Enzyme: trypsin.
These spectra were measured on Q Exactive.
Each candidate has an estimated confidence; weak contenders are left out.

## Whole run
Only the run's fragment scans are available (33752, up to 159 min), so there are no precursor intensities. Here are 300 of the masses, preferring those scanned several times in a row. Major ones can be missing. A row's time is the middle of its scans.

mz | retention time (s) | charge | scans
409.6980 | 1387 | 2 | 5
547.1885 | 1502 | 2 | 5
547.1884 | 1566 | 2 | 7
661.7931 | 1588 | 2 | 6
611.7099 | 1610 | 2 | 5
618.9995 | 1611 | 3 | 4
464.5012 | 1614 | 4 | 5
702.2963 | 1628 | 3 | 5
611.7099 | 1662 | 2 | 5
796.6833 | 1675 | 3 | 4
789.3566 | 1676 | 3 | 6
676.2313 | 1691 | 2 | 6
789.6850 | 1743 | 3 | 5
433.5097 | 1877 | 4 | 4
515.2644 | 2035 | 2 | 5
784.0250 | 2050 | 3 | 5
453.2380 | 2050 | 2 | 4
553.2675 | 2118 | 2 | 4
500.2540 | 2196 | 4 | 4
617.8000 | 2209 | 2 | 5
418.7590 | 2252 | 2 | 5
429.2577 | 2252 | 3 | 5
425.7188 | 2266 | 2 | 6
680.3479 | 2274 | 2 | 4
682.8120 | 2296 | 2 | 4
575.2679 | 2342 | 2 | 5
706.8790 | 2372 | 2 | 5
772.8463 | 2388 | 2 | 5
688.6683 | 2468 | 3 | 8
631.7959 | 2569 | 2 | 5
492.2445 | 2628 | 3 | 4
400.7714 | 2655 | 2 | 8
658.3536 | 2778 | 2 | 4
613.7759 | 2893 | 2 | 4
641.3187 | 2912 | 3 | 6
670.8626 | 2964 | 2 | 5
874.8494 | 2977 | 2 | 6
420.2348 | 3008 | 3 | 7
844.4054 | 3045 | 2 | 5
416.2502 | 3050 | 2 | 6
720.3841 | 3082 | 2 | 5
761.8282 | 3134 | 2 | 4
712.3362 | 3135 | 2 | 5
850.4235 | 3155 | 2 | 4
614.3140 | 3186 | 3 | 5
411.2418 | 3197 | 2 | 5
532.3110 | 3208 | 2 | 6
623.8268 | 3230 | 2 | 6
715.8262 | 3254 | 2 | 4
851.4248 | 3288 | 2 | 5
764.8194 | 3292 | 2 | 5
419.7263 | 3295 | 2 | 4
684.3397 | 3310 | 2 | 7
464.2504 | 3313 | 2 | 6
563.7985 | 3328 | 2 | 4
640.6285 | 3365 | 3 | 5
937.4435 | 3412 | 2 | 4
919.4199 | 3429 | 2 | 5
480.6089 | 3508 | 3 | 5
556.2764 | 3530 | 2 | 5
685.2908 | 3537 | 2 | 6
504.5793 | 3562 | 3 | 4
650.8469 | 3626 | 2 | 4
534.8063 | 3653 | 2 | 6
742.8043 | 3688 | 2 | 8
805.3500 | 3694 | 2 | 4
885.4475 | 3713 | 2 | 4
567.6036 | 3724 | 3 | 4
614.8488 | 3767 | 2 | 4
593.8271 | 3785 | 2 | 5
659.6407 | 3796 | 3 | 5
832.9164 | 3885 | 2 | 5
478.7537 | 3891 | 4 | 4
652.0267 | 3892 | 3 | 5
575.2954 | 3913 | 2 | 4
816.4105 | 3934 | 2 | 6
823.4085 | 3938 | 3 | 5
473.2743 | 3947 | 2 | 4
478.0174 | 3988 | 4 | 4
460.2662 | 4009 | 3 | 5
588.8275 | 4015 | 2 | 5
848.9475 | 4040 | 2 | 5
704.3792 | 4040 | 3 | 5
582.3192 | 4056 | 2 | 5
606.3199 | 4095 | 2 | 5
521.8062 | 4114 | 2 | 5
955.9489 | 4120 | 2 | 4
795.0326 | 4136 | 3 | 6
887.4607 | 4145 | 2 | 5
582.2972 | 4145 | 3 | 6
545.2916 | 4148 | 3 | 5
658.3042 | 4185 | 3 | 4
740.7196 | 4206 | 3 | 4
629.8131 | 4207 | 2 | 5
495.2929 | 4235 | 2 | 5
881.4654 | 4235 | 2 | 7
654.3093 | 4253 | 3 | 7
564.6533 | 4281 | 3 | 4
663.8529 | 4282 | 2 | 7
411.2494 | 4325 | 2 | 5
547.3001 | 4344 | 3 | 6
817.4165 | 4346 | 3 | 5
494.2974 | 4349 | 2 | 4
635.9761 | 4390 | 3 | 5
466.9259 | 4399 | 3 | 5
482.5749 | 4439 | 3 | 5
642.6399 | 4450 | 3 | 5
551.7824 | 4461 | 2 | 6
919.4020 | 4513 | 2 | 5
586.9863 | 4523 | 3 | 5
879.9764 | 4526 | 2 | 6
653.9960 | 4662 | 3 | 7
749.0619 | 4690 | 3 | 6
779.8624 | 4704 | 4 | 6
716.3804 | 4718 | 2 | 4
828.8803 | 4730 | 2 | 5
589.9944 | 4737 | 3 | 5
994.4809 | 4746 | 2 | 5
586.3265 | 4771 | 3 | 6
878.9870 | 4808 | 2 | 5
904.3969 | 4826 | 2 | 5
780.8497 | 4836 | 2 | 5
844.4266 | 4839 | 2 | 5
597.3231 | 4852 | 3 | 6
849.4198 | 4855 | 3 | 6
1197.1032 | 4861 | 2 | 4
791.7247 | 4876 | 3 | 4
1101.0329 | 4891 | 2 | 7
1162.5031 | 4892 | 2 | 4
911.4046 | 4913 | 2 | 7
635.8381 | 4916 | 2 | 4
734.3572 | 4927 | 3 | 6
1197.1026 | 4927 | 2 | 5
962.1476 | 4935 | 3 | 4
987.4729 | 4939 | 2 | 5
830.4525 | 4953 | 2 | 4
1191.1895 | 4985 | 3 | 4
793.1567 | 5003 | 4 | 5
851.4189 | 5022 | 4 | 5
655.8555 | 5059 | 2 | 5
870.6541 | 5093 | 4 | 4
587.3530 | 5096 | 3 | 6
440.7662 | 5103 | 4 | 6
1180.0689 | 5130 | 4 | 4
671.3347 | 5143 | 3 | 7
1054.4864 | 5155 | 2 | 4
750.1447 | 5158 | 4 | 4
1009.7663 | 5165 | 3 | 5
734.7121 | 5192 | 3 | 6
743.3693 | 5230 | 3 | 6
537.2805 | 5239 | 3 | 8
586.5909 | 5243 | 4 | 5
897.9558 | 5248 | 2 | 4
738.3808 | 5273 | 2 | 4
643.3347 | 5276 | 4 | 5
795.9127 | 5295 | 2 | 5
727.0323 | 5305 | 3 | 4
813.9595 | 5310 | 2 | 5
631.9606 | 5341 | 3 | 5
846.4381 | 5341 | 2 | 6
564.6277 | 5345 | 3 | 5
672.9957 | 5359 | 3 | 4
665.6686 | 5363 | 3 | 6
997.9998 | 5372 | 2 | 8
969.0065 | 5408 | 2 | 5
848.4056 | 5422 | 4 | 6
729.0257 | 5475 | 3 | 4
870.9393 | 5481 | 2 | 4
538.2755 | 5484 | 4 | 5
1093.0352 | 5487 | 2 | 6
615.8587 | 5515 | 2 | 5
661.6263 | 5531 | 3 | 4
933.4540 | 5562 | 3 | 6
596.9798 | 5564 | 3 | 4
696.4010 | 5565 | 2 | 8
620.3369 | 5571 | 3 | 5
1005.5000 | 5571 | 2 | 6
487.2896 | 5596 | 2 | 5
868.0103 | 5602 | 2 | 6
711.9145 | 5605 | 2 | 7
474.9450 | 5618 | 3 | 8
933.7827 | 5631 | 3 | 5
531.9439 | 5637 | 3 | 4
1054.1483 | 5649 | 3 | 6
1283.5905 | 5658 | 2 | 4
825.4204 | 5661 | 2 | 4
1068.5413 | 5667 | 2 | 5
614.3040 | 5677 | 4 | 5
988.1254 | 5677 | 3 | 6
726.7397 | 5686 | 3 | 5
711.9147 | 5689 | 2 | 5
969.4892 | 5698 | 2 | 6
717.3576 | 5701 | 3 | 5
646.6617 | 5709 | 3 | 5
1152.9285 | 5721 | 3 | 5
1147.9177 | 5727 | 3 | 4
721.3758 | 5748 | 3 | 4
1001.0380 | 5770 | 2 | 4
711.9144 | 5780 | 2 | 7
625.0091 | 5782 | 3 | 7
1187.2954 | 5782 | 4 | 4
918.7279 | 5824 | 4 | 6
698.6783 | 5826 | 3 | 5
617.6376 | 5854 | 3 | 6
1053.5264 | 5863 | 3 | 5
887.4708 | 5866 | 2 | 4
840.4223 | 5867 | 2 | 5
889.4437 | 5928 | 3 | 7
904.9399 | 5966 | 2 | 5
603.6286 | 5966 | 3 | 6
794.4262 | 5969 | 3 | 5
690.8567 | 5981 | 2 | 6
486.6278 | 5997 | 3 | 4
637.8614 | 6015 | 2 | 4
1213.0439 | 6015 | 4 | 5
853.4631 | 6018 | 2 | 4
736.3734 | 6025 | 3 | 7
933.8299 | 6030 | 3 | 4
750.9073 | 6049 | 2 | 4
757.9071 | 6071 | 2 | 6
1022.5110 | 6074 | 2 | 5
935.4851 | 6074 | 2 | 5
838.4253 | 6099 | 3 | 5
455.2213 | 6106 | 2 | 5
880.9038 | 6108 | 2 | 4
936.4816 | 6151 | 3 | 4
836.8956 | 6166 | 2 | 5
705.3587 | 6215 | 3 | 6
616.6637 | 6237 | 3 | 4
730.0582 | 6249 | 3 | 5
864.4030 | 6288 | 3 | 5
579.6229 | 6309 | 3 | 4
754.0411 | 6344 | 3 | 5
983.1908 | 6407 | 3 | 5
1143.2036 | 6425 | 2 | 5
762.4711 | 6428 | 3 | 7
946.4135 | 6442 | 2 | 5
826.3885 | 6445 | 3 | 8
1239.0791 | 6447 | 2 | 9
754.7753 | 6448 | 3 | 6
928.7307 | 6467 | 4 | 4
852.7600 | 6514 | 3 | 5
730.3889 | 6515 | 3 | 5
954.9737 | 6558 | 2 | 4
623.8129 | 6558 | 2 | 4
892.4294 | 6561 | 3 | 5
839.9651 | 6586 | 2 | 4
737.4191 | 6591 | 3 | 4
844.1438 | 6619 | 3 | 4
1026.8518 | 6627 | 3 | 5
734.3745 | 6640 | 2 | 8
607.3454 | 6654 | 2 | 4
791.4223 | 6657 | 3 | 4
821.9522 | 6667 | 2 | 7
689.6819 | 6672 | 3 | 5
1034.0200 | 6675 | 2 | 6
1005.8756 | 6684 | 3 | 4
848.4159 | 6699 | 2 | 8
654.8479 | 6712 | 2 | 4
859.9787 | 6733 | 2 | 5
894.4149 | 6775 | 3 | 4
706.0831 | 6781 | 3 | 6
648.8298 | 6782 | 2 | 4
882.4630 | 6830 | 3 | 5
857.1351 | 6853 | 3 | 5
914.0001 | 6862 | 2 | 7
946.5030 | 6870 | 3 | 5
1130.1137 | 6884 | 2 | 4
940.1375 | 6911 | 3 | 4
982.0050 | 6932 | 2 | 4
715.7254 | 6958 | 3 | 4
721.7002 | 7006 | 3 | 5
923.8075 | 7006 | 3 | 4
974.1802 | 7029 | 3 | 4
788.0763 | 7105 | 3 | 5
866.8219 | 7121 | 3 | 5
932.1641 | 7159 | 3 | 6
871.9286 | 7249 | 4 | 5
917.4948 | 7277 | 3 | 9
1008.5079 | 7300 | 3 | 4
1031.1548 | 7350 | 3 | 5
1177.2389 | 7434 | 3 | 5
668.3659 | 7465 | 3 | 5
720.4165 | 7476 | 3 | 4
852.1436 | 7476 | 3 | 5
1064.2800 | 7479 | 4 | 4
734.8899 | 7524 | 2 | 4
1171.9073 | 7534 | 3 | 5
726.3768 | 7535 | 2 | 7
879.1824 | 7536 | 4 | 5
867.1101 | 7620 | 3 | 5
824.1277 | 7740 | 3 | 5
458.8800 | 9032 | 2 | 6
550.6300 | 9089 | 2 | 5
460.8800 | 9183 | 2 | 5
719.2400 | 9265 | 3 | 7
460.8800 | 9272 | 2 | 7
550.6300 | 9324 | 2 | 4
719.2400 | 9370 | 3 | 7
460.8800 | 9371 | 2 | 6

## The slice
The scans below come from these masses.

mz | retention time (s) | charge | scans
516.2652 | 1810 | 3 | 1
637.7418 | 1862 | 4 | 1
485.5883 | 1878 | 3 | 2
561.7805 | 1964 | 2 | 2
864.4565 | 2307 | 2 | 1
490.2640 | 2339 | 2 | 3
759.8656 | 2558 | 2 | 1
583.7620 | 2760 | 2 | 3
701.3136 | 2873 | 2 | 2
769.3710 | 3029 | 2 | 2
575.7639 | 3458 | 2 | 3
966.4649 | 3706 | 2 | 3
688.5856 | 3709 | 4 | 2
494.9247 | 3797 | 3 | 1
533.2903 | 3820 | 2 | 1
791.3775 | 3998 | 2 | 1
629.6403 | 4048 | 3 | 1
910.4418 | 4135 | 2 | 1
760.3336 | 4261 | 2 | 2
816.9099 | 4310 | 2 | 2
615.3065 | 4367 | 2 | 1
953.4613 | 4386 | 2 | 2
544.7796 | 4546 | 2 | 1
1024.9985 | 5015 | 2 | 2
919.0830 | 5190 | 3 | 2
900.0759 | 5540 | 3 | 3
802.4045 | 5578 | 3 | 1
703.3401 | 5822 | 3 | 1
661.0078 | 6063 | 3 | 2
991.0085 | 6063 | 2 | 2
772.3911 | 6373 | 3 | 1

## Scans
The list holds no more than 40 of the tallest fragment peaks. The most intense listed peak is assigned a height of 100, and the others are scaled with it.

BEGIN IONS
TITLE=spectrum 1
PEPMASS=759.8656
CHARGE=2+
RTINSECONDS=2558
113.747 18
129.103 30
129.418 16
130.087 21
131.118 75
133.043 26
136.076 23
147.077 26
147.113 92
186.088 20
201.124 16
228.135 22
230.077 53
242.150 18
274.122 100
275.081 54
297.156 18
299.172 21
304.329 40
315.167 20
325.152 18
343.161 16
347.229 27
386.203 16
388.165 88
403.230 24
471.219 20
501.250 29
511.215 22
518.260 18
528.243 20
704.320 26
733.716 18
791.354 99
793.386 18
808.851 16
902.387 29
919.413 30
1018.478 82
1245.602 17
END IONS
Likeliest peptide: IC(cam)NLVQSGEDQGAK
Match probability: 0.99
Could also be: none
Assigned peaks: 129.103 (y1-H2O); 130.087 (y1-NH3); 133.043 (Imm-C(cam)); 147.113 (y1); 186.088 (int QG); 201.124 (y2-NH3); 228.135 (int NL); 274.122 (b2); 275.081 (int C(cam)N); 297.156 (int VQS-H2O); 315.167 (int VQS); 386.203 (y4-NH3); 388.165 (b3); 403.230 (y4); 501.250 (b4); 518.260 (y5); 704.320 (y7); 791.354 (y8); 902.387 (y9-NH3); 919.413 (y9); 1018.478 (y10); 1245.602 (y12)

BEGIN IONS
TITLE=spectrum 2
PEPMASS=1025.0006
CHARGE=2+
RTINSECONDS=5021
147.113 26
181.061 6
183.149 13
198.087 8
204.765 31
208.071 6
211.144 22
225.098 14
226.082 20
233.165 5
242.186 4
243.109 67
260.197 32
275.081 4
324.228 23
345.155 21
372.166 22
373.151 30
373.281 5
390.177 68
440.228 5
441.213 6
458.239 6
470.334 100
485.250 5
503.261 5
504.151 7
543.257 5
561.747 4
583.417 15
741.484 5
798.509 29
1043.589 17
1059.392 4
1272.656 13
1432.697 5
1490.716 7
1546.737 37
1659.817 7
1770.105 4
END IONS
Likeliest peptide: QNFIGGC(cam)NDGGMGGTLPLLK
Match probability: 0.99
Could also be: none
Assigned peaks: 147.113 (y1); 183.149 (int LP-CO); 211.144 (int LP); 225.098 (b2-H2O); 226.082 (b2-NH3); 242.186 (y2-H2O); 243.109 (b2); 260.197 (y2); 275.081 (int C(cam)N); 324.228 (int LPL); 372.166 (b3-H2O); 373.151 (b3-NH3); 373.281 (y3); 390.177 (b3); 470.334 (y4); 485.250 (b4-H2O); 503.261 (b4); 543.257 (b5-NH3); 583.417 (y5); 741.484 (y7); 798.509 (y8); 1043.589 (y11); 1272.656 (y13); 1432.697 (y14); 1546.737 (y16); 1659.817 (y17)

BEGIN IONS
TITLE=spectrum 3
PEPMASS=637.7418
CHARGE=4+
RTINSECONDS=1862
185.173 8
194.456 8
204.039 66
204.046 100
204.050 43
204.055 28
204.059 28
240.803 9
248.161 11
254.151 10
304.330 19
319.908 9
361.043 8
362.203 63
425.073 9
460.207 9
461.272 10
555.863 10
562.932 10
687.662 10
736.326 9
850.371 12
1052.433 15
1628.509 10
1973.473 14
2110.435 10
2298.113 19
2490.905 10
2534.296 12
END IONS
Likeliest peptide: C(cam)MM(ox)HHSFSSQC(cam)SSDNDC(cam)VGGTK
Match probability: 0.45
Could also be: C(cam)M(ox)MHHSFSSQC(cam)SSDNDC(cam)VGGTK, 0.45
Same sequence; the site is what is uncertain.
Assigned peaks for the first candidate: 248.161 (y2); 362.203 (y4); 461.272 (y5); 736.326 (y7); 850.371 (y8); 1052.433 (y10)

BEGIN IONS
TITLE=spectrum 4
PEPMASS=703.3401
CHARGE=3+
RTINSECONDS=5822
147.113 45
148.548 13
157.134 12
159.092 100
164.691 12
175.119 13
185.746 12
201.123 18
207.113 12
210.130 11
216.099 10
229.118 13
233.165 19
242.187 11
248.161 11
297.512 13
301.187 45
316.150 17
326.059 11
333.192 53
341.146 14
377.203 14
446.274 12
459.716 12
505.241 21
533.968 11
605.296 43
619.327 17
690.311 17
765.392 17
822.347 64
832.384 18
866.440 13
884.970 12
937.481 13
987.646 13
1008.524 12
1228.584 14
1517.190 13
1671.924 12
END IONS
Likeliest peptide: TNDPYVAALDLIGC(cam)PMETK
Match probability: 0.90
Could also be: none
Assigned peaks: 147.113 (y1); 216.099 (b2); 248.161 (y2); 377.203 (y3); 605.296 (y5); 690.311 (b6); 822.347 (y7); 832.384 (b8)

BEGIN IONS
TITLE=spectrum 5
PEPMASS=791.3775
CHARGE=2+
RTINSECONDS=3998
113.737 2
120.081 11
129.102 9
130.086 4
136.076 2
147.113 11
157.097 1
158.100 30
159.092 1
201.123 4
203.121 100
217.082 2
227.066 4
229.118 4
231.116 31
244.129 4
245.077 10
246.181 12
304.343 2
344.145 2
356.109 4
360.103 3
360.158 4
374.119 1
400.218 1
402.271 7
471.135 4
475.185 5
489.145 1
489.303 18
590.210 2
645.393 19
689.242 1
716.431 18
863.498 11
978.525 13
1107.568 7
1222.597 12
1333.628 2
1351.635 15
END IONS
Likeliest peptide: MVEDEDFAGVSGVVK
Match probability: 0.99
Could also be: none
Assigned peaks: 120.081 (Imm-F); 129.102 (y1-H2O); 130.086 (y1-NH3); 147.113 (y1); 157.097 (int GV); 201.123 (int VE-CO); 203.121 (a2); 217.082 (int ED-CO); 227.066 (int ED-H2O); 229.118 (int VE); 231.116 (b2); 244.129 (int GVS); 245.077 (int ED); 246.181 (y2); 344.145 (int VED); 356.109 (int EDE-H2O); 360.103 (int DED); 360.158 (b3); 374.119 (int EDE); 402.271 (y4); 475.185 (b4); 489.145 (int EDED); 489.303 (y5); 645.393 (y7); 716.431 (y8); 863.498 (y9); 978.525 (y10); 1107.568 (y11); 1222.597 (y12); 1333.628 (y13-H2O); 1351.635 (y13)

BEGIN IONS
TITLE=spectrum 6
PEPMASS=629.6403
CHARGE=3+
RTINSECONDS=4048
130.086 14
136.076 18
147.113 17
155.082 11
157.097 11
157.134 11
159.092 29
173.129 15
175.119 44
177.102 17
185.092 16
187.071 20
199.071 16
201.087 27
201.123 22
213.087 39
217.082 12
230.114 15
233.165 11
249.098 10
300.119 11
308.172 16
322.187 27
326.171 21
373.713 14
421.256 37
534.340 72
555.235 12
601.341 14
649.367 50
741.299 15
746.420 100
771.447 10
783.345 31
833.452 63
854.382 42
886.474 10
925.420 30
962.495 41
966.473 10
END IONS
Likeliest peptide: not identified

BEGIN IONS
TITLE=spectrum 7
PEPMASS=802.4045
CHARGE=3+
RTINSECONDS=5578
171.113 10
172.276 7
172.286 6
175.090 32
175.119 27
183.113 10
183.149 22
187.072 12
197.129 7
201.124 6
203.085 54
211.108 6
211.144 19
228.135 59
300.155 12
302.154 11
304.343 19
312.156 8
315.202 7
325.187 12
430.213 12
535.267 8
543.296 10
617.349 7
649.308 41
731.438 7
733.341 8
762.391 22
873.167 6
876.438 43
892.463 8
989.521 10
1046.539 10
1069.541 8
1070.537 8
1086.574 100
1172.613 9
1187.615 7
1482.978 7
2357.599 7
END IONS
Likeliest peptide: AMVQIGELSASMTPLNINQMTR
Match probability: 0.99
Could also be: none
Assigned peaks: 171.113 (int IG); 175.090 (a2); 175.119 (y1); 183.113 (int LS-H2O); 183.149 (int PL-CO); 187.072 (int GE); 201.124 (int LS); 203.085 (b2); 211.144 (int PL); 228.135 (int VQ); 300.155 (int IGE); 302.154 (b3); 325.187 (int PLN); 430.213 (b4); 535.267 (y4); 543.296 (b5); 649.308 (y5); 762.391 (y6); 876.438 (y7); 989.521 (y8); 1069.541 (b11-H2O); 1070.537 (b11-H2O 13C); 1086.574 (y9); 1187.615 (y10)

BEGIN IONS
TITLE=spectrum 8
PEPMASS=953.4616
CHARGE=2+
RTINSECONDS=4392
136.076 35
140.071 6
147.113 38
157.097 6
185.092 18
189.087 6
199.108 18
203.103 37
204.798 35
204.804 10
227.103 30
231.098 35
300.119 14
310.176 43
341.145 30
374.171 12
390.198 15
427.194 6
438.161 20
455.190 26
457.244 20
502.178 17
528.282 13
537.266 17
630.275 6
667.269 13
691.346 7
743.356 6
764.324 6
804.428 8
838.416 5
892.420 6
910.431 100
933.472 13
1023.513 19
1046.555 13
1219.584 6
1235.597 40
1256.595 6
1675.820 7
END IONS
Likeliest peptide: TEPSDSDKLELYAFYK
Match probability: 0.99
Could also be: none
Assigned peaks: 136.076 (Imm-Y); 147.113 (y1); 203.103 (a2); 231.098 (b2); 300.119 (int PSD); 310.176 (y2); 457.244 (y3); 502.178 (int PSDSD); 528.282 (y4); 630.275 (int PSDSDK); 691.346 (y5); 804.428 (y6); 838.416 (y14^2); 933.472 (y7); 1046.555 (y8); 1675.820 (y14)

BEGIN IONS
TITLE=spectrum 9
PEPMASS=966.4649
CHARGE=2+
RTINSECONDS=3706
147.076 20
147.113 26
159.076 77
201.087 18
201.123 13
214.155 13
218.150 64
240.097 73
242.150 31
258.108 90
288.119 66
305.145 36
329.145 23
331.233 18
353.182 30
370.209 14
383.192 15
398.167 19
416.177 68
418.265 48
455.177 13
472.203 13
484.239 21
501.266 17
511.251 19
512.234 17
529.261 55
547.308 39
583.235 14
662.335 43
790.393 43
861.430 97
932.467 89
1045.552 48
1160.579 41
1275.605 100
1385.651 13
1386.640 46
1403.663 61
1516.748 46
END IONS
Likeliest peptide: SAEQLQDDLAAQDESIAK
Match probability: 0.99
Could also be: none
Assigned peaks: 147.113 (y1); 159.076 (b2); 201.087 (int AE); 201.123 (y2-NH3); 214.155 (int QL-CO); 218.150 (y2); 240.097 (int EQ-H2O); 242.150 (int QL); 258.108 (int EQ); 288.119 (b3); 329.145 (int AEQ); 331.233 (y3); 370.209 (int QLQ); 398.167 (b4-H2O); 416.177 (b4); 418.265 (y4); 472.203 (int LQDD); 501.266 (a5); 511.251 (b5-H2O); 512.234 (b5-NH3); 529.261 (b5); 547.308 (y5); 662.335 (y6); 790.393 (y7); 861.430 (y8); 932.467 (y9); 1045.552 (y10); 1160.579 (y11); 1275.605 (y12); 1385.651 (y13-H2O); 1386.640 (y13-NH3); 1403.663 (y13); 1516.748 (y14)

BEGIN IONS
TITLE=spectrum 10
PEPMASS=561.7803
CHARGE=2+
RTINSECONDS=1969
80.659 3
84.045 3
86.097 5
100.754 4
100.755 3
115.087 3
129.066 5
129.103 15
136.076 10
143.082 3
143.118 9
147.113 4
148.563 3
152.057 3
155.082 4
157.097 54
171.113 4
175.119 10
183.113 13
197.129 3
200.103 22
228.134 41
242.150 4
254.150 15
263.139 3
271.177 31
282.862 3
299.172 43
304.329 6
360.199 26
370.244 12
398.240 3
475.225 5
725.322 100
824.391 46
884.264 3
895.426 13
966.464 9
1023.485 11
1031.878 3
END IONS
Likeliest peptide: VGAAVYSDNAR
Match probability: 0.99
Could also be: none
Assigned peaks: 115.087 (int AA-CO); 129.066 (int GA); 129.103 (a2); 136.076 (Imm-Y); 143.082 (int AA); 143.118 (int AV-CO); 157.097 (b2); 171.113 (int AV); 175.119 (y1); 200.103 (int GAA); 228.134 (b3); 242.150 (int AAV); 263.139 (int VY); 271.177 (a4); 299.172 (b4); 360.199 (y3); 370.244 (a5); 398.240 (b5); 475.225 (y4); 725.322 (y6); 824.391 (y7); 895.426 (y8); 966.464 (y9); 1023.485 (y10)

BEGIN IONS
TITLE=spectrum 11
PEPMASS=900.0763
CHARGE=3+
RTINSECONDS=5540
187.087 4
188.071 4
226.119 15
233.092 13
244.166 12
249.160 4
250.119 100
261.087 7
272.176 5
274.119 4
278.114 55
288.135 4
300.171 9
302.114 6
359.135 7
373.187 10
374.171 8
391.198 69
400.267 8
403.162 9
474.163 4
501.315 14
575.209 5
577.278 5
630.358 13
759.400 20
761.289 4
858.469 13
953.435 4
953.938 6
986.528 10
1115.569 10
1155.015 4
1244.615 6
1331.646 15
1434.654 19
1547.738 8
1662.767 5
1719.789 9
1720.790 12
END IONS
Likeliest peptide: NYLWTDWGDLCSEEQVEETRPK
Match probability: 0.99
Could also be: none
Assigned peaks: 244.166 (y2); 250.119 (a2); 261.087 (b2-NH3); 272.176 (int LW-CO); 274.119 (int DW-CO); 278.114 (b2); 288.135 (int WT); 300.171 (int LW); 302.114 (int DW); 359.135 (int DWG); 373.187 (b3-H2O); 374.171 (b3-NH3); 391.198 (b3); 400.267 (y3); 403.162 (int WTD); 474.163 (int DWGD); 501.315 (y4); 577.278 (b4); 630.358 (y5); 759.400 (y6); 858.469 (y7); 953.435 (y16^2); 953.938 (y16^2 13C); 986.528 (y8); 1115.569 (y9); 1244.615 (y10); 1331.646 (y11); 1434.654 (y12); 1547.738 (y13); 1662.767 (y14); 1719.789 (y15); 1720.790 (y15 13C)

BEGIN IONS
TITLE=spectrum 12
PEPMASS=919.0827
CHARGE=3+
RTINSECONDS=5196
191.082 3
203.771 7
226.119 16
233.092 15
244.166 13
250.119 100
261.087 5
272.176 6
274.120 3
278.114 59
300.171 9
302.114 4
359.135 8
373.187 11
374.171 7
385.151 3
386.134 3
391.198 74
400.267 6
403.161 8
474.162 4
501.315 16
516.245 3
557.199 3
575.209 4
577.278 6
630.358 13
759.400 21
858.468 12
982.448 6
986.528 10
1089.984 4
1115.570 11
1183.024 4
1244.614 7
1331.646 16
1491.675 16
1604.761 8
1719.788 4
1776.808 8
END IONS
Compared with scan 11, this peptide measures about 57.02 Da heavier. The peaks in common include scan 11's y4, y5, y6, y7, y8, y9, y10 and y11. Shifted by that mass: scan 11's y12 to 1491.675, y13 to 1604.761, y14 to 1719.788, y15 to 1776.808.
Likeliest peptide: NYLWTDWGDLC(cam)SEEQVEETRPK
Match probability: 0.99
Could also be: none
Assigned peaks: 244.166 (y2); 250.119 (a2); 261.087 (b2-NH3); 272.176 (int LW-CO); 274.120 (int DW-CO); 278.114 (b2); 300.171 (int LW); 302.114 (int DW); 359.135 (int DWG); 373.187 (b3-H2O); 374.171 (b3-NH3); 385.151 (int WTD-H2O); 391.198 (b3); 400.267 (y3); 403.161 (int WTD); 474.162 (int DWGD); 501.315 (y4); 516.245 (int LWTD); 577.278 (b4); 630.358 (y5); 759.400 (y6); 858.468 (y7); 986.528 (y8); 1089.984 (y18^2); 1115.570 (y9); 1183.024 (y19^2); 1244.614 (y10); 1331.646 (y11); 1491.675 (y12); 1604.761 (y13); 1719.788 (y14); 1776.808 (y15)

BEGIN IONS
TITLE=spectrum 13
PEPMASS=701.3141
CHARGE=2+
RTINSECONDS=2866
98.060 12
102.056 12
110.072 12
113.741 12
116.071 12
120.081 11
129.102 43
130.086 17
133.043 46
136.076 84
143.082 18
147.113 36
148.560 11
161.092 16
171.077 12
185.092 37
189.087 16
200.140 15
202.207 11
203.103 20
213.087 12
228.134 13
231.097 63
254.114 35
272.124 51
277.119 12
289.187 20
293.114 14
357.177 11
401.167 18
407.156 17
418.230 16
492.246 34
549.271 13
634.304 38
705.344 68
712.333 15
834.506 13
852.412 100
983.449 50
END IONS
Likeliest peptide: STTEMFASEEAAK
Match probability: 0.99
Could also be: none
Assigned peaks: 102.056 (Imm-E); 120.081 (Imm-F); 129.102 (y1-H2O); 130.086 (y1-NH3); 143.082 (int AA); 147.113 (y1); 161.092 (a2); 171.077 (b2-H2O); 185.092 (int TT-H2O); 189.087 (b2); 200.140 (y2-H2O); 203.103 (int TT); 213.087 (int TE-H2O); 231.097 (int TE); 272.124 (b3-H2O); 289.187 (y3); 401.167 (b4-H2O); 418.230 (y4); 634.304 (y6); 705.344 (y7); 852.412 (y8); 983.449 (y9)

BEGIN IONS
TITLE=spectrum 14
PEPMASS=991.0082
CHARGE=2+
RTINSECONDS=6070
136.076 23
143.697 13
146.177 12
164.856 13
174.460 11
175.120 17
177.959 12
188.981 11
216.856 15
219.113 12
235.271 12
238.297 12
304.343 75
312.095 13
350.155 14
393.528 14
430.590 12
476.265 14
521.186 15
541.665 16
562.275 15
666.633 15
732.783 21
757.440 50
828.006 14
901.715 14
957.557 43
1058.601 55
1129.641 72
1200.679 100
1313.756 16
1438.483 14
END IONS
Likeliest peptide: FAMC(cam)SALAATSLPALVMAR
Match probability: 0.99
Could also be: none
Assigned peaks: 175.120 (y1); 219.113 (b2); 350.155 (b3); 476.265 (y4); 757.440 (y7); 957.557 (y9); 1058.601 (y10); 1129.641 (y11); 1200.679 (y12); 1313.756 (y13)

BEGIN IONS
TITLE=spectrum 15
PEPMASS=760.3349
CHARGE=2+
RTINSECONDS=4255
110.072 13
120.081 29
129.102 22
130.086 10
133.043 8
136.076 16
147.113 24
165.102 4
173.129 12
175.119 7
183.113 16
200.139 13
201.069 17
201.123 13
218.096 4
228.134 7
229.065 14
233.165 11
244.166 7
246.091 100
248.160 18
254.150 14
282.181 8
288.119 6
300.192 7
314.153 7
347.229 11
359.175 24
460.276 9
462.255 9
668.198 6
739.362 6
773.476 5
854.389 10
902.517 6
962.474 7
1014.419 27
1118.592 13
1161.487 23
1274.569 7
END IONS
Likeliest peptide: MNLFC(cam)DNYDVTK
Match probability: 0.99
Could also be: none
Assigned peaks: 120.081 (Imm-F); 129.102 (y1-H2O); 130.086 (y1-NH3); 133.043 (Imm-C(cam)); 136.076 (Imm-Y); 147.113 (y1); 173.129 (int VT-CO); 183.113 (int VT-H2O); 200.139 (int NL-CO); 201.123 (int VT); 218.096 (a2); 228.134 (int NL); 229.065 (b2-NH3); 246.091 (b2); 248.160 (y2); 347.229 (y3); 359.175 (b3); 462.255 (y4); 739.362 (y6); 854.389 (y7); 1014.419 (y8); 1161.487 (y9); 1274.569 (y10)

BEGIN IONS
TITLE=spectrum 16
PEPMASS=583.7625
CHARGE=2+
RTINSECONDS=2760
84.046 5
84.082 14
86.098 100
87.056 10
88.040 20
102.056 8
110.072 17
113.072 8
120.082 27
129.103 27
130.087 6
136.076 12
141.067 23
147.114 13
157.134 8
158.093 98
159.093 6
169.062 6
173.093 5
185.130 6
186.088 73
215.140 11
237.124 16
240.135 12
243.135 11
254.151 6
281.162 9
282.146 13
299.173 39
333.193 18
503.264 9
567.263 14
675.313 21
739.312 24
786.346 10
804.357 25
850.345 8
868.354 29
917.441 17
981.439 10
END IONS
Likeliest peptide: NALEGDSM(ox)WK
Match probability: 0.99
Could also be: none
Assigned peaks: 84.046 (Imm-E-H2O); 84.082 (Imm-K-NH3); 86.098 (Imm-L/I); 87.056 (a1); 88.040 (Imm-D); 102.056 (Imm-E); 129.103 (y1-H2O); 130.087 (y1-NH3); 147.114 (y1); 157.134 (int AL-CO); 158.093 (a2); 159.093 (Imm-W); 169.062 (b2-NH3); 185.130 (int AL); 186.088 (b2); 215.140 (int LE-CO); 243.135 (int LE); 281.162 (b3-H2O); 282.146 (b3-NH3); 299.173 (b3); 333.193 (y2); 503.264 (y4-CH4SO); 567.263 (y4); 675.313 (y6-CH4SO); 739.312 (y6); 804.357 (y7-CH4SO); 850.345 (y7-H2O); 868.354 (y7); 917.441 (y8-CH4SO); 981.439 (y8)

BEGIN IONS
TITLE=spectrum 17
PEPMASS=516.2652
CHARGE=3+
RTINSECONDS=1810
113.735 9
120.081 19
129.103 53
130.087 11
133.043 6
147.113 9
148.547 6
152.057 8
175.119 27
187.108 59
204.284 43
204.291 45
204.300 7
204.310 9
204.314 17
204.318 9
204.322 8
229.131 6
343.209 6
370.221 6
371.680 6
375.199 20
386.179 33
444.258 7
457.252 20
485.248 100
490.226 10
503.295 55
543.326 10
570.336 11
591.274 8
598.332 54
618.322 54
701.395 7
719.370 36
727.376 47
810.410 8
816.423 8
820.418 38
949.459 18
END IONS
Likeliest peptide: DRNVIETTDAERK
Match probability: 0.99
Could also be: none
Assigned peaks: 129.103 (y1-H2O); 130.087 (y1-NH3); 147.113 (y1); 370.221 (int RNV); 386.179 (b3); 457.252 (a4); 485.248 (b4); 503.295 (y4); 570.336 (a5); 598.332 (b5); 618.322 (y5); 719.370 (y6); 727.376 (b6); 810.410 (b7-H2O); 820.418 (y7); 949.459 (y8)

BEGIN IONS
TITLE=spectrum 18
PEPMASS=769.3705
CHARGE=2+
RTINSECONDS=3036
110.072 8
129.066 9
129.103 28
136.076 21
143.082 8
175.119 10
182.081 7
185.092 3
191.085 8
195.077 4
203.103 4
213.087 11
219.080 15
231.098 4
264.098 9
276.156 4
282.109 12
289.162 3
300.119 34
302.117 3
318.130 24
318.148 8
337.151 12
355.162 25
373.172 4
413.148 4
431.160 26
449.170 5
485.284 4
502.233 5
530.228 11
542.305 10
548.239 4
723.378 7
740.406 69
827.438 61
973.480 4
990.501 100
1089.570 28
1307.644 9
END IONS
Likeliest peptide: ETSMVYSPTGPVNR
Match probability: 0.99
Could also be: none
Assigned peaks: 136.076 (Imm-Y); 175.119 (y1); 185.092 (int SP); 191.085 (int SM-CO); 203.103 (a2); 213.087 (b2-H2O); 219.080 (int SM); 231.098 (b2); 289.162 (y2); 300.119 (b3-H2O); 318.130 (b3); 318.148 (int SMV); 431.160 (b4-H2O); 449.170 (b4); 485.284 (y4); 530.228 (b5-H2O); 542.305 (y5); 548.239 (b5); 723.378 (y7-NH3); 740.406 (y7); 827.438 (y8); 973.480 (y9-NH3); 990.501 (y9); 1089.570 (y10); 1307.644 (y12)

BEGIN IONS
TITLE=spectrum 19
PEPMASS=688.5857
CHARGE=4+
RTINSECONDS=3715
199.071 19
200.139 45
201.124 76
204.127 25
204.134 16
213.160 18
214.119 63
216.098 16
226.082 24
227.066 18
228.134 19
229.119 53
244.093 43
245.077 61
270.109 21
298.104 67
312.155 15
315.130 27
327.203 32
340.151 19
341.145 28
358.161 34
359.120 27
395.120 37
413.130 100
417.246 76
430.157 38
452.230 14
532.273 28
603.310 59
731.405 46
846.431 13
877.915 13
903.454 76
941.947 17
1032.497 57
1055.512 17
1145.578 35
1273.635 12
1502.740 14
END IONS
Likeliest peptide: ANEDIVNLQDHTQQLEGDKADLER
Match probability: 0.99
Could also be: none
Assigned peaks: 200.139 (int KA); 201.124 (int DI-CO); 213.160 (int IV); 214.119 (int VN); 216.098 (int NE-CO); 226.082 (int NE-H2O); 227.066 (int ED-H2O); 228.134 (int NL); 229.119 (int DI); 244.093 (int NE); 245.077 (int ED); 298.104 (b3-NH3); 315.130 (b3); 327.203 (int IVN); 340.151 (int EDI-H2O); 358.161 (int EDI); 359.120 (int NED); 413.130 (b4-NH3); 417.246 (y3); 430.157 (b4); 452.230 (y8^2); 532.273 (y4); 603.310 (y5); 731.405 (y6); 846.431 (y7); 877.915 (y15^2); 903.454 (y8); 941.947 (y16^2); 1032.497 (y9); 1055.512 (y18^2); 1145.578 (y10); 1273.635 (y11); 1502.740 (y13)

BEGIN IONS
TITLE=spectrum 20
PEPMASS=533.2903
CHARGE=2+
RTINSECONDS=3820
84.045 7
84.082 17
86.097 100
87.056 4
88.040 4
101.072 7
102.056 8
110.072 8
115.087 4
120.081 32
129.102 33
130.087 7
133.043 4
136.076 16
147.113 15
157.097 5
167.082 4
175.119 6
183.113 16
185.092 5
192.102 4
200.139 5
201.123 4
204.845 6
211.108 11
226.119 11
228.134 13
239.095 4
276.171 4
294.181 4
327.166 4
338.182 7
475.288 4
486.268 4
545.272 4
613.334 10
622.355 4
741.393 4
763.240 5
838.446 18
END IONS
Likeliest peptide: LNPQTAFFK
Match probability: 0.99
Could also be: none
Assigned peaks: 84.045 (Imm-Q-NH3); 84.082 (Imm-K-NH3); 86.097 (Imm-L/I); 87.056 (Imm-N); 101.072 (Imm-Q); 120.081 (Imm-F); 129.102 (y1-H2O); 130.087 (y1-NH3); 147.113 (y1); 200.139 (a2); 211.108 (b2-NH3); 226.119 (int PQ); 228.134 (b2); 276.171 (y2-H2O); 294.181 (y2); 327.166 (int PQT); 545.272 (int PQTAF); 613.334 (y5); 741.393 (y6); 838.446 (y7)

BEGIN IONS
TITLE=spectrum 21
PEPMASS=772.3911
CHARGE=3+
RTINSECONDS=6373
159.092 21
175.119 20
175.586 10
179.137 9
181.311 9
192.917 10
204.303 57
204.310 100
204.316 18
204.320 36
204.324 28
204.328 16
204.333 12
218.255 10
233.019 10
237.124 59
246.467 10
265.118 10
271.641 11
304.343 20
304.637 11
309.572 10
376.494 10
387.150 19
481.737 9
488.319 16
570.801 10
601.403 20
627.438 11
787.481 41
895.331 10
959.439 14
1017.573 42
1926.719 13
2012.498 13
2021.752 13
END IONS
Likeliest peptide: TYTFSAPSSDLQTEWISLLR
Match probability: 0.90
Could also be: none
Assigned peaks: 159.092 (Imm-W); 175.119 (y1); 237.124 (a2); 265.118 (b2); 387.150 (int PSSD); 488.319 (y4); 601.403 (y5); 787.481 (y6); 1017.573 (y8)

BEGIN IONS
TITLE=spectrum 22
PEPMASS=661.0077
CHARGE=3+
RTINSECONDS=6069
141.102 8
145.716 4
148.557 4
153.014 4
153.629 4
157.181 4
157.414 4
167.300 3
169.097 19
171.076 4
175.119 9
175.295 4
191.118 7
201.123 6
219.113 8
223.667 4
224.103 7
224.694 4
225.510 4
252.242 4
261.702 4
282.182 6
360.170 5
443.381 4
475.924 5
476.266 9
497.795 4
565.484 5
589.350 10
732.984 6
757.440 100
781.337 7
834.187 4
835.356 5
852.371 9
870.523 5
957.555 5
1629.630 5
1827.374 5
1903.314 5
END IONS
The same neutral mass as scan 14, at another charge and at about the same time. Shared peaks include that scan's b2, y1, y4, y7 and y9.
Likeliest peptide: FAMC(cam)SALAATSLPALVMAR
Match probability: 0.99
Could also be: none
Assigned peaks: 141.102 (int PA-CO); 169.097 (int PA); 175.119 (y1); 191.118 (a2); 201.123 (int SL); 219.113 (b2); 282.182 (int LPA); 360.170 (y3-NH3); 476.266 (y4); 589.350 (y5); 757.440 (y7); 781.337 (b7); 852.371 (b8); 870.523 (y8); 957.555 (y9)

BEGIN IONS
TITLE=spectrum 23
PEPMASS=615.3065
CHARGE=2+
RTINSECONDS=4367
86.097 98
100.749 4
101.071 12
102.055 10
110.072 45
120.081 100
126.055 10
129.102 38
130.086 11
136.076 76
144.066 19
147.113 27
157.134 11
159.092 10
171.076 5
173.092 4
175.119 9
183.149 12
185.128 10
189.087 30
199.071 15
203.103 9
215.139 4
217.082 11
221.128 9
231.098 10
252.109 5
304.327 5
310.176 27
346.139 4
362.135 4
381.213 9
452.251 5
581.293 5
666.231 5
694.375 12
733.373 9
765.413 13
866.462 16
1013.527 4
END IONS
Likeliest peptide: DTFTALEAAYK
Match probability: 0.99
Could also be: none
Assigned peaks: 86.097 (Imm-L/I); 102.055 (Imm-E); 120.081 (Imm-F); 129.102 (y1-H2O); 130.086 (y1-NH3); 136.076 (Imm-Y); 147.113 (y1); 157.134 (int AL-CO); 173.092 (int TA); 185.128 (int AL); 189.087 (a2); 199.071 (b2-H2O); 217.082 (b2); 310.176 (y2); 346.139 (b3-H2O); 381.213 (y3); 452.251 (y4); 581.293 (y5); 694.375 (y6); 765.413 (y7); 866.462 (y8); 1013.527 (y9)

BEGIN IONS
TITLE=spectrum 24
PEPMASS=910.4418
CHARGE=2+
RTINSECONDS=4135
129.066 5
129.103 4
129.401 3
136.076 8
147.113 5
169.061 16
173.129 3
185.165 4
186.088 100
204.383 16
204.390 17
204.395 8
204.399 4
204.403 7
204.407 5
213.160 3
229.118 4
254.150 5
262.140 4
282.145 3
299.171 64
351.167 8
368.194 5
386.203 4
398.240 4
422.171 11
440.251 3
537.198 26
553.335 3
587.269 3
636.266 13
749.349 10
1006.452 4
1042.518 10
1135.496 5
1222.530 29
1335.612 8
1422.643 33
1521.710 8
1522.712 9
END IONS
Likeliest peptide: GQLVSLSEQELVDC(cam)DK
Match probability: 0.99
Could also be: none
Assigned peaks: 129.103 (y1-H2O); 147.113 (y1); 169.061 (b2-NH3); 185.165 (int LV-CO); 186.088 (b2); 213.160 (int LV); 262.140 (y2); 282.145 (b3-NH3); 299.171 (b3); 398.240 (b4); 422.171 (y3); 537.198 (y4); 636.266 (y5); 749.349 (y6); 1006.452 (y8); 1135.496 (y9); 1222.530 (y10); 1335.612 (y11); 1422.643 (y12); 1521.710 (y13); 1522.712 (y13 13C)

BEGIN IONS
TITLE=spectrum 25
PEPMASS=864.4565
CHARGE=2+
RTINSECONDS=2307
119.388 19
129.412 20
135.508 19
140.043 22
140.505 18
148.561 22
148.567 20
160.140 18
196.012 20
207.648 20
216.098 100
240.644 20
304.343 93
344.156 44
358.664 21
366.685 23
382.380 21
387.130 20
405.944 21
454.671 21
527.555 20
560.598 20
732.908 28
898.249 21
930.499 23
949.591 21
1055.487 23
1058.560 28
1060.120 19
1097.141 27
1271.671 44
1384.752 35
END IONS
Likeliest peptide: SQQINVQEQEIQRK
Match probability: 0.90
Could also be: none
Assigned peaks: 216.098 (b2); 344.156 (b3); 930.499 (y7); 1058.560 (y8); 1271.671 (y10); 1384.752 (y11)

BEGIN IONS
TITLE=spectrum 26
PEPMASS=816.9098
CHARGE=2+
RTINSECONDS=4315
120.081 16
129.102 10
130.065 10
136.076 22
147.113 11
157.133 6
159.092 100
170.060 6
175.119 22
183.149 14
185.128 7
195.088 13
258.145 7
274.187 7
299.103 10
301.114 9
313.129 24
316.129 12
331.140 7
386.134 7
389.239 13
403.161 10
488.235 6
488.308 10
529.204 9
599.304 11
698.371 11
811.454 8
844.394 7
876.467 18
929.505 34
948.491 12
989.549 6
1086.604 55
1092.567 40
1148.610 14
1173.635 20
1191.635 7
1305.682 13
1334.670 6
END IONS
Likeliest peptide: GSWESPISSDVVIEK
Match probability: 0.99
Could also be: none
Assigned peaks: 129.102 (y1-H2O); 147.113 (y1); 159.092 (Imm-W); 258.145 (y2-H2O); 313.129 (b3-H2O); 316.129 (int WE); 331.140 (b3); 389.239 (y3); 403.161 (int SWE); 488.308 (y4); 529.204 (b5-H2O); 599.304 (int PISSDV); 876.467 (y8); 989.549 (y9); 1086.604 (y10); 1173.635 (y11)

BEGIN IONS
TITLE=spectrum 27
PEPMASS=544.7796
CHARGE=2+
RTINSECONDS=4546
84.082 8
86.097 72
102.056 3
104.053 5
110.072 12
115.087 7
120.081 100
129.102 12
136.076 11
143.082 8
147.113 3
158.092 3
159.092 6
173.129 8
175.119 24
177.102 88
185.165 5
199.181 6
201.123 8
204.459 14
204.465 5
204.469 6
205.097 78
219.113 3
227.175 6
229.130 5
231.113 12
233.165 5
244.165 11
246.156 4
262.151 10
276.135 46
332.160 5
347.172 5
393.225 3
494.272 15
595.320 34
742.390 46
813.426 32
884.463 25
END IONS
Likeliest peptide: GFAAFTTFAR
Match probability: 0.99
Could also be: none
Assigned peaks: 115.087 (int AA-CO); 120.081 (Imm-F); 143.082 (int AA); 158.092 (y1-NH3); 175.119 (y1); 177.102 (a2); 205.097 (b2); 219.113 (int FA); 229.130 (y2-NH3); 246.156 (y2); 276.135 (b3); 347.172 (b4); 393.225 (y3); 494.272 (y4); 595.320 (y5); 742.390 (y6); 813.426 (y7); 884.463 (y8)

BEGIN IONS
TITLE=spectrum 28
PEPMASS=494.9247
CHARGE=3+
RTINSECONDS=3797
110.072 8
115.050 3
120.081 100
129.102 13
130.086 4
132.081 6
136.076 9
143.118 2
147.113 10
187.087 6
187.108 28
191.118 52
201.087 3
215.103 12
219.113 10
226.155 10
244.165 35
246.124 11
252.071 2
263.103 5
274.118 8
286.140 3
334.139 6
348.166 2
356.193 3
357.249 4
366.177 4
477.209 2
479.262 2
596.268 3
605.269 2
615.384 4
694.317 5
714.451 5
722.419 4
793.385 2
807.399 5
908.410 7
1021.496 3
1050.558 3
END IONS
Likeliest peptide: AFDVAEQHLDIPK
Match probability: 0.99
Could also be: none
Assigned peaks: 110.072 (Imm-H); 120.081 (Imm-F); 129.102 (y1-H2O); 130.086 (y1-NH3); 147.113 (y1); 187.108 (int DV-CO); 191.118 (a2); 201.087 (int AE); 215.103 (int DV); 219.113 (b2); 226.155 (y2-H2O); 244.165 (y2); 263.103 (int FD); 286.140 (int DVA); 334.139 (b3); 357.249 (y3); 366.177 (int HLD); 479.262 (int HLDI); 722.419 (y6); 1050.558 (y9)

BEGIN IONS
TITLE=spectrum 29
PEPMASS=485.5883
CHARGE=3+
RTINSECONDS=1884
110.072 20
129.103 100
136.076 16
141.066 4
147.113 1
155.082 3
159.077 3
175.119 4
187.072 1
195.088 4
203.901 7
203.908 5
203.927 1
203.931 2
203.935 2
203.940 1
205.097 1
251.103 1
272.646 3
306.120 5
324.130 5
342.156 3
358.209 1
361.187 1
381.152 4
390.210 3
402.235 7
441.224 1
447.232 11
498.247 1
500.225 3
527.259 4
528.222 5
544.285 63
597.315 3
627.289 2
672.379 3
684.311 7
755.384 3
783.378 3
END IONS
Likeliest peptide: GEHGFVGVKPGTNR
Match probability: 0.99
Could also be: none
Assigned peaks: 110.072 (Imm-H); 155.082 (int PG); 159.077 (a2); 175.119 (y1); 187.072 (b2); 195.088 (int HG); 205.097 (int GF); 272.646 (y5^2); 306.120 (b3-H2O); 324.130 (b3); 342.156 (int HGF); 361.187 (int GFVG); 381.152 (b4); 390.210 (y3); 441.224 (int HGFV); 447.232 (y4); 500.225 (a5); 527.259 (y5-NH3); 528.222 (b5); 544.285 (y5); 627.289 (b6); 672.379 (y6); 684.311 (b7); 755.384 (a8); 783.378 (b8)

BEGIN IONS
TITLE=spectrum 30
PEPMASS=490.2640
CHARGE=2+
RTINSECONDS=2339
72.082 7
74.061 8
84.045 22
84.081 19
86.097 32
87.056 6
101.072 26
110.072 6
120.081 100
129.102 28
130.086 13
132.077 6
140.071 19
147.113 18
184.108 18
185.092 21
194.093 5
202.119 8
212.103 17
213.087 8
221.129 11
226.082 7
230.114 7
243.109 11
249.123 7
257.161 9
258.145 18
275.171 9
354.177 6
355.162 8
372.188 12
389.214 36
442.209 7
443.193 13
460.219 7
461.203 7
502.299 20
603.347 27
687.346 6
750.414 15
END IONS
Likeliest peptide: QTFTINQK
Match probability: 0.99
Could also be: none
Assigned peaks: 74.061 (Imm-T); 84.045 (Imm-Q-NH3); 84.081 (Imm-K-NH3); 86.097 (Imm-L/I); 87.056 (Imm-N); 101.072 (a1); 120.081 (Imm-F); 129.102 (y1-H2O); 130.086 (y1-NH3); 147.113 (y1); 202.119 (a2); 212.103 (b2-H2O); 213.087 (b2-NH3); 221.129 (int TF-CO); 230.114 (b2); 243.109 (int NQ); 249.123 (int TF); 257.161 (y2-H2O); 258.145 (y2-NH3); 275.171 (y2); 372.188 (y3-NH3); 389.214 (y3); 460.219 (b4-H2O); 461.203 (b4-NH3); 502.299 (y4); 603.347 (y5); 687.346 (b6-H2O); 750.414 (y6)

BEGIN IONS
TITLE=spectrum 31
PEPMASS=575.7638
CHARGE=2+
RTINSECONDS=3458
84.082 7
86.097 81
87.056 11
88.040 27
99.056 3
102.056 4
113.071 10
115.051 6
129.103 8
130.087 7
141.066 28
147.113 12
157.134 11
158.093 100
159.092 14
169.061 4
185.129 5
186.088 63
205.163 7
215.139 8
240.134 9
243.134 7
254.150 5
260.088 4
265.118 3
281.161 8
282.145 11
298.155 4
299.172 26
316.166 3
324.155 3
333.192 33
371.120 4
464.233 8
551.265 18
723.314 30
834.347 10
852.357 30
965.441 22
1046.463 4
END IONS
Compared with scan 16, the neutral mass is about 16.00 Da lighter. Shared peaks include that scan's b2, b3, y1 and y2. Shifted by that mass: that scan's y4 to 551.265, y6 to 723.314, y7 to 852.357, y8 to 965.441.
Likeliest peptide: NALEGDSMWK
Match probability: 0.99
Could also be: none
Assigned peaks: 84.082 (Imm-K-NH3); 86.097 (Imm-L/I); 87.056 (a1); 88.040 (Imm-D); 102.056 (Imm-E); 129.103 (y1-H2O); 130.087 (y1-NH3); 147.113 (y1); 157.134 (int AL-CO); 158.093 (a2); 159.092 (Imm-W); 169.061 (b2-NH3); 185.129 (int AL); 186.088 (b2); 215.139 (int LE-CO); 243.134 (int LE); 260.088 (int GDS); 281.161 (b3-H2O); 282.145 (b3-NH3); 299.172 (b3); 316.166 (y2-NH3); 333.192 (y2); 464.233 (y3); 551.265 (y4); 723.314 (y6); 834.347 (y7-H2O); 852.357 (y7); 965.441 (y8)

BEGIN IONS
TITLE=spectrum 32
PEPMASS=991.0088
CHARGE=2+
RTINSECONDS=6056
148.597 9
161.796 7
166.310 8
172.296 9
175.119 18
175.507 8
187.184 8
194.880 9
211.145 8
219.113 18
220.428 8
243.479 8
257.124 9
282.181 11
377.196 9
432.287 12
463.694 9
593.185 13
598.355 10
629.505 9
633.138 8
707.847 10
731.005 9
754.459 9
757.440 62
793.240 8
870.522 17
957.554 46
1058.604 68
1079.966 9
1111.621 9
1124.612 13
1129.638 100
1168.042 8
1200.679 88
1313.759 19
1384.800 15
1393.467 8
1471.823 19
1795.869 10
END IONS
The same precursor as scan 14 and at about the same time. Recurring here: that scan's b2, y1, y7, y9, y10, y11, y12 and y13.
Likeliest peptide: FAMC(cam)SALAATSLPALVMAR
Match probability: 0.99
Could also be: none
Assigned peaks: 175.119 (y1); 211.145 (int LP); 219.113 (b2); 282.181 (int LPA); 377.196 (y3); 757.440 (y7); 870.522 (y8); 957.554 (y9); 1058.604 (y10); 1111.621 (y11-H2O); 1129.638 (y11); 1200.679 (y12); 1313.759 (y13); 1384.800 (y14); 1471.823 (y15)

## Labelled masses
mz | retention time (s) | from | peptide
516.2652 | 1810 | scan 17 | DRNVIETTDAERK
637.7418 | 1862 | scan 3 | C(cam)MM(ox)HHSFSSQC(cam)SSDNDC(cam)VGGTK (site uncertain)
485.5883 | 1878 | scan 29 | GEHGFVGVKPGTNR
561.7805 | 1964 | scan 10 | VGAAVYSDNAR
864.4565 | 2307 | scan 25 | SQQINVQEQEIQRK
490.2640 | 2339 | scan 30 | QTFTINQK
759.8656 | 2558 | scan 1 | IC(cam)NLVQSGEDQGAK
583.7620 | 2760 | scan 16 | NALEGDSM(ox)WK
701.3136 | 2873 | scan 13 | STTEMFASEEAAK
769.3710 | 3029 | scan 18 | ETSMVYSPTGPVNR
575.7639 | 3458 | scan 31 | NALEGDSMWK
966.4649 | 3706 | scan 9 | SAEQLQDDLAAQDESIAK
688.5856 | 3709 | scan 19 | ANEDIVNLQDHTQQLEGDKADLER
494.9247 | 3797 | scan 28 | AFDVAEQHLDIPK
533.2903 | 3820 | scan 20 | LNPQTAFFK
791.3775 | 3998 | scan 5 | MVEDEDFAGVSGVVK
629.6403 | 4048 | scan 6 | unknown
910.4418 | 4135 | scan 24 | GQLVSLSEQELVDC(cam)DK
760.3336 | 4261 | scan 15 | MNLFC(cam)DNYDVTK
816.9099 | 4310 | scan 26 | GSWESPISSDVVIEK
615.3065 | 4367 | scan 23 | DTFTALEAAYK
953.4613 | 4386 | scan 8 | TEPSDSDKLELYAFYK
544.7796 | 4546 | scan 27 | GFAAFTTFAR
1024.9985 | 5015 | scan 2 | QNFIGGC(cam)NDGGMGGTLPLLK
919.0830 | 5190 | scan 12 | NYLWTDWGDLC(cam)SEEQVEETRPK
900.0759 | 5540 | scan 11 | NYLWTDWGDLCSEEQVEETRPK
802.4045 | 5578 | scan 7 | AMVQIGELSASMTPLNINQMTR
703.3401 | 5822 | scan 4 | TNDPYVAALDLIGC(cam)PMETK
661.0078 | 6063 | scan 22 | FAMC(cam)SALAATSLPALVMAR
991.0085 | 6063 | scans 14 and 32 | FAMC(cam)SALAATSLPALVMAR
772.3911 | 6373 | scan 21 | TYTFSAPSSDLQTEWISLLR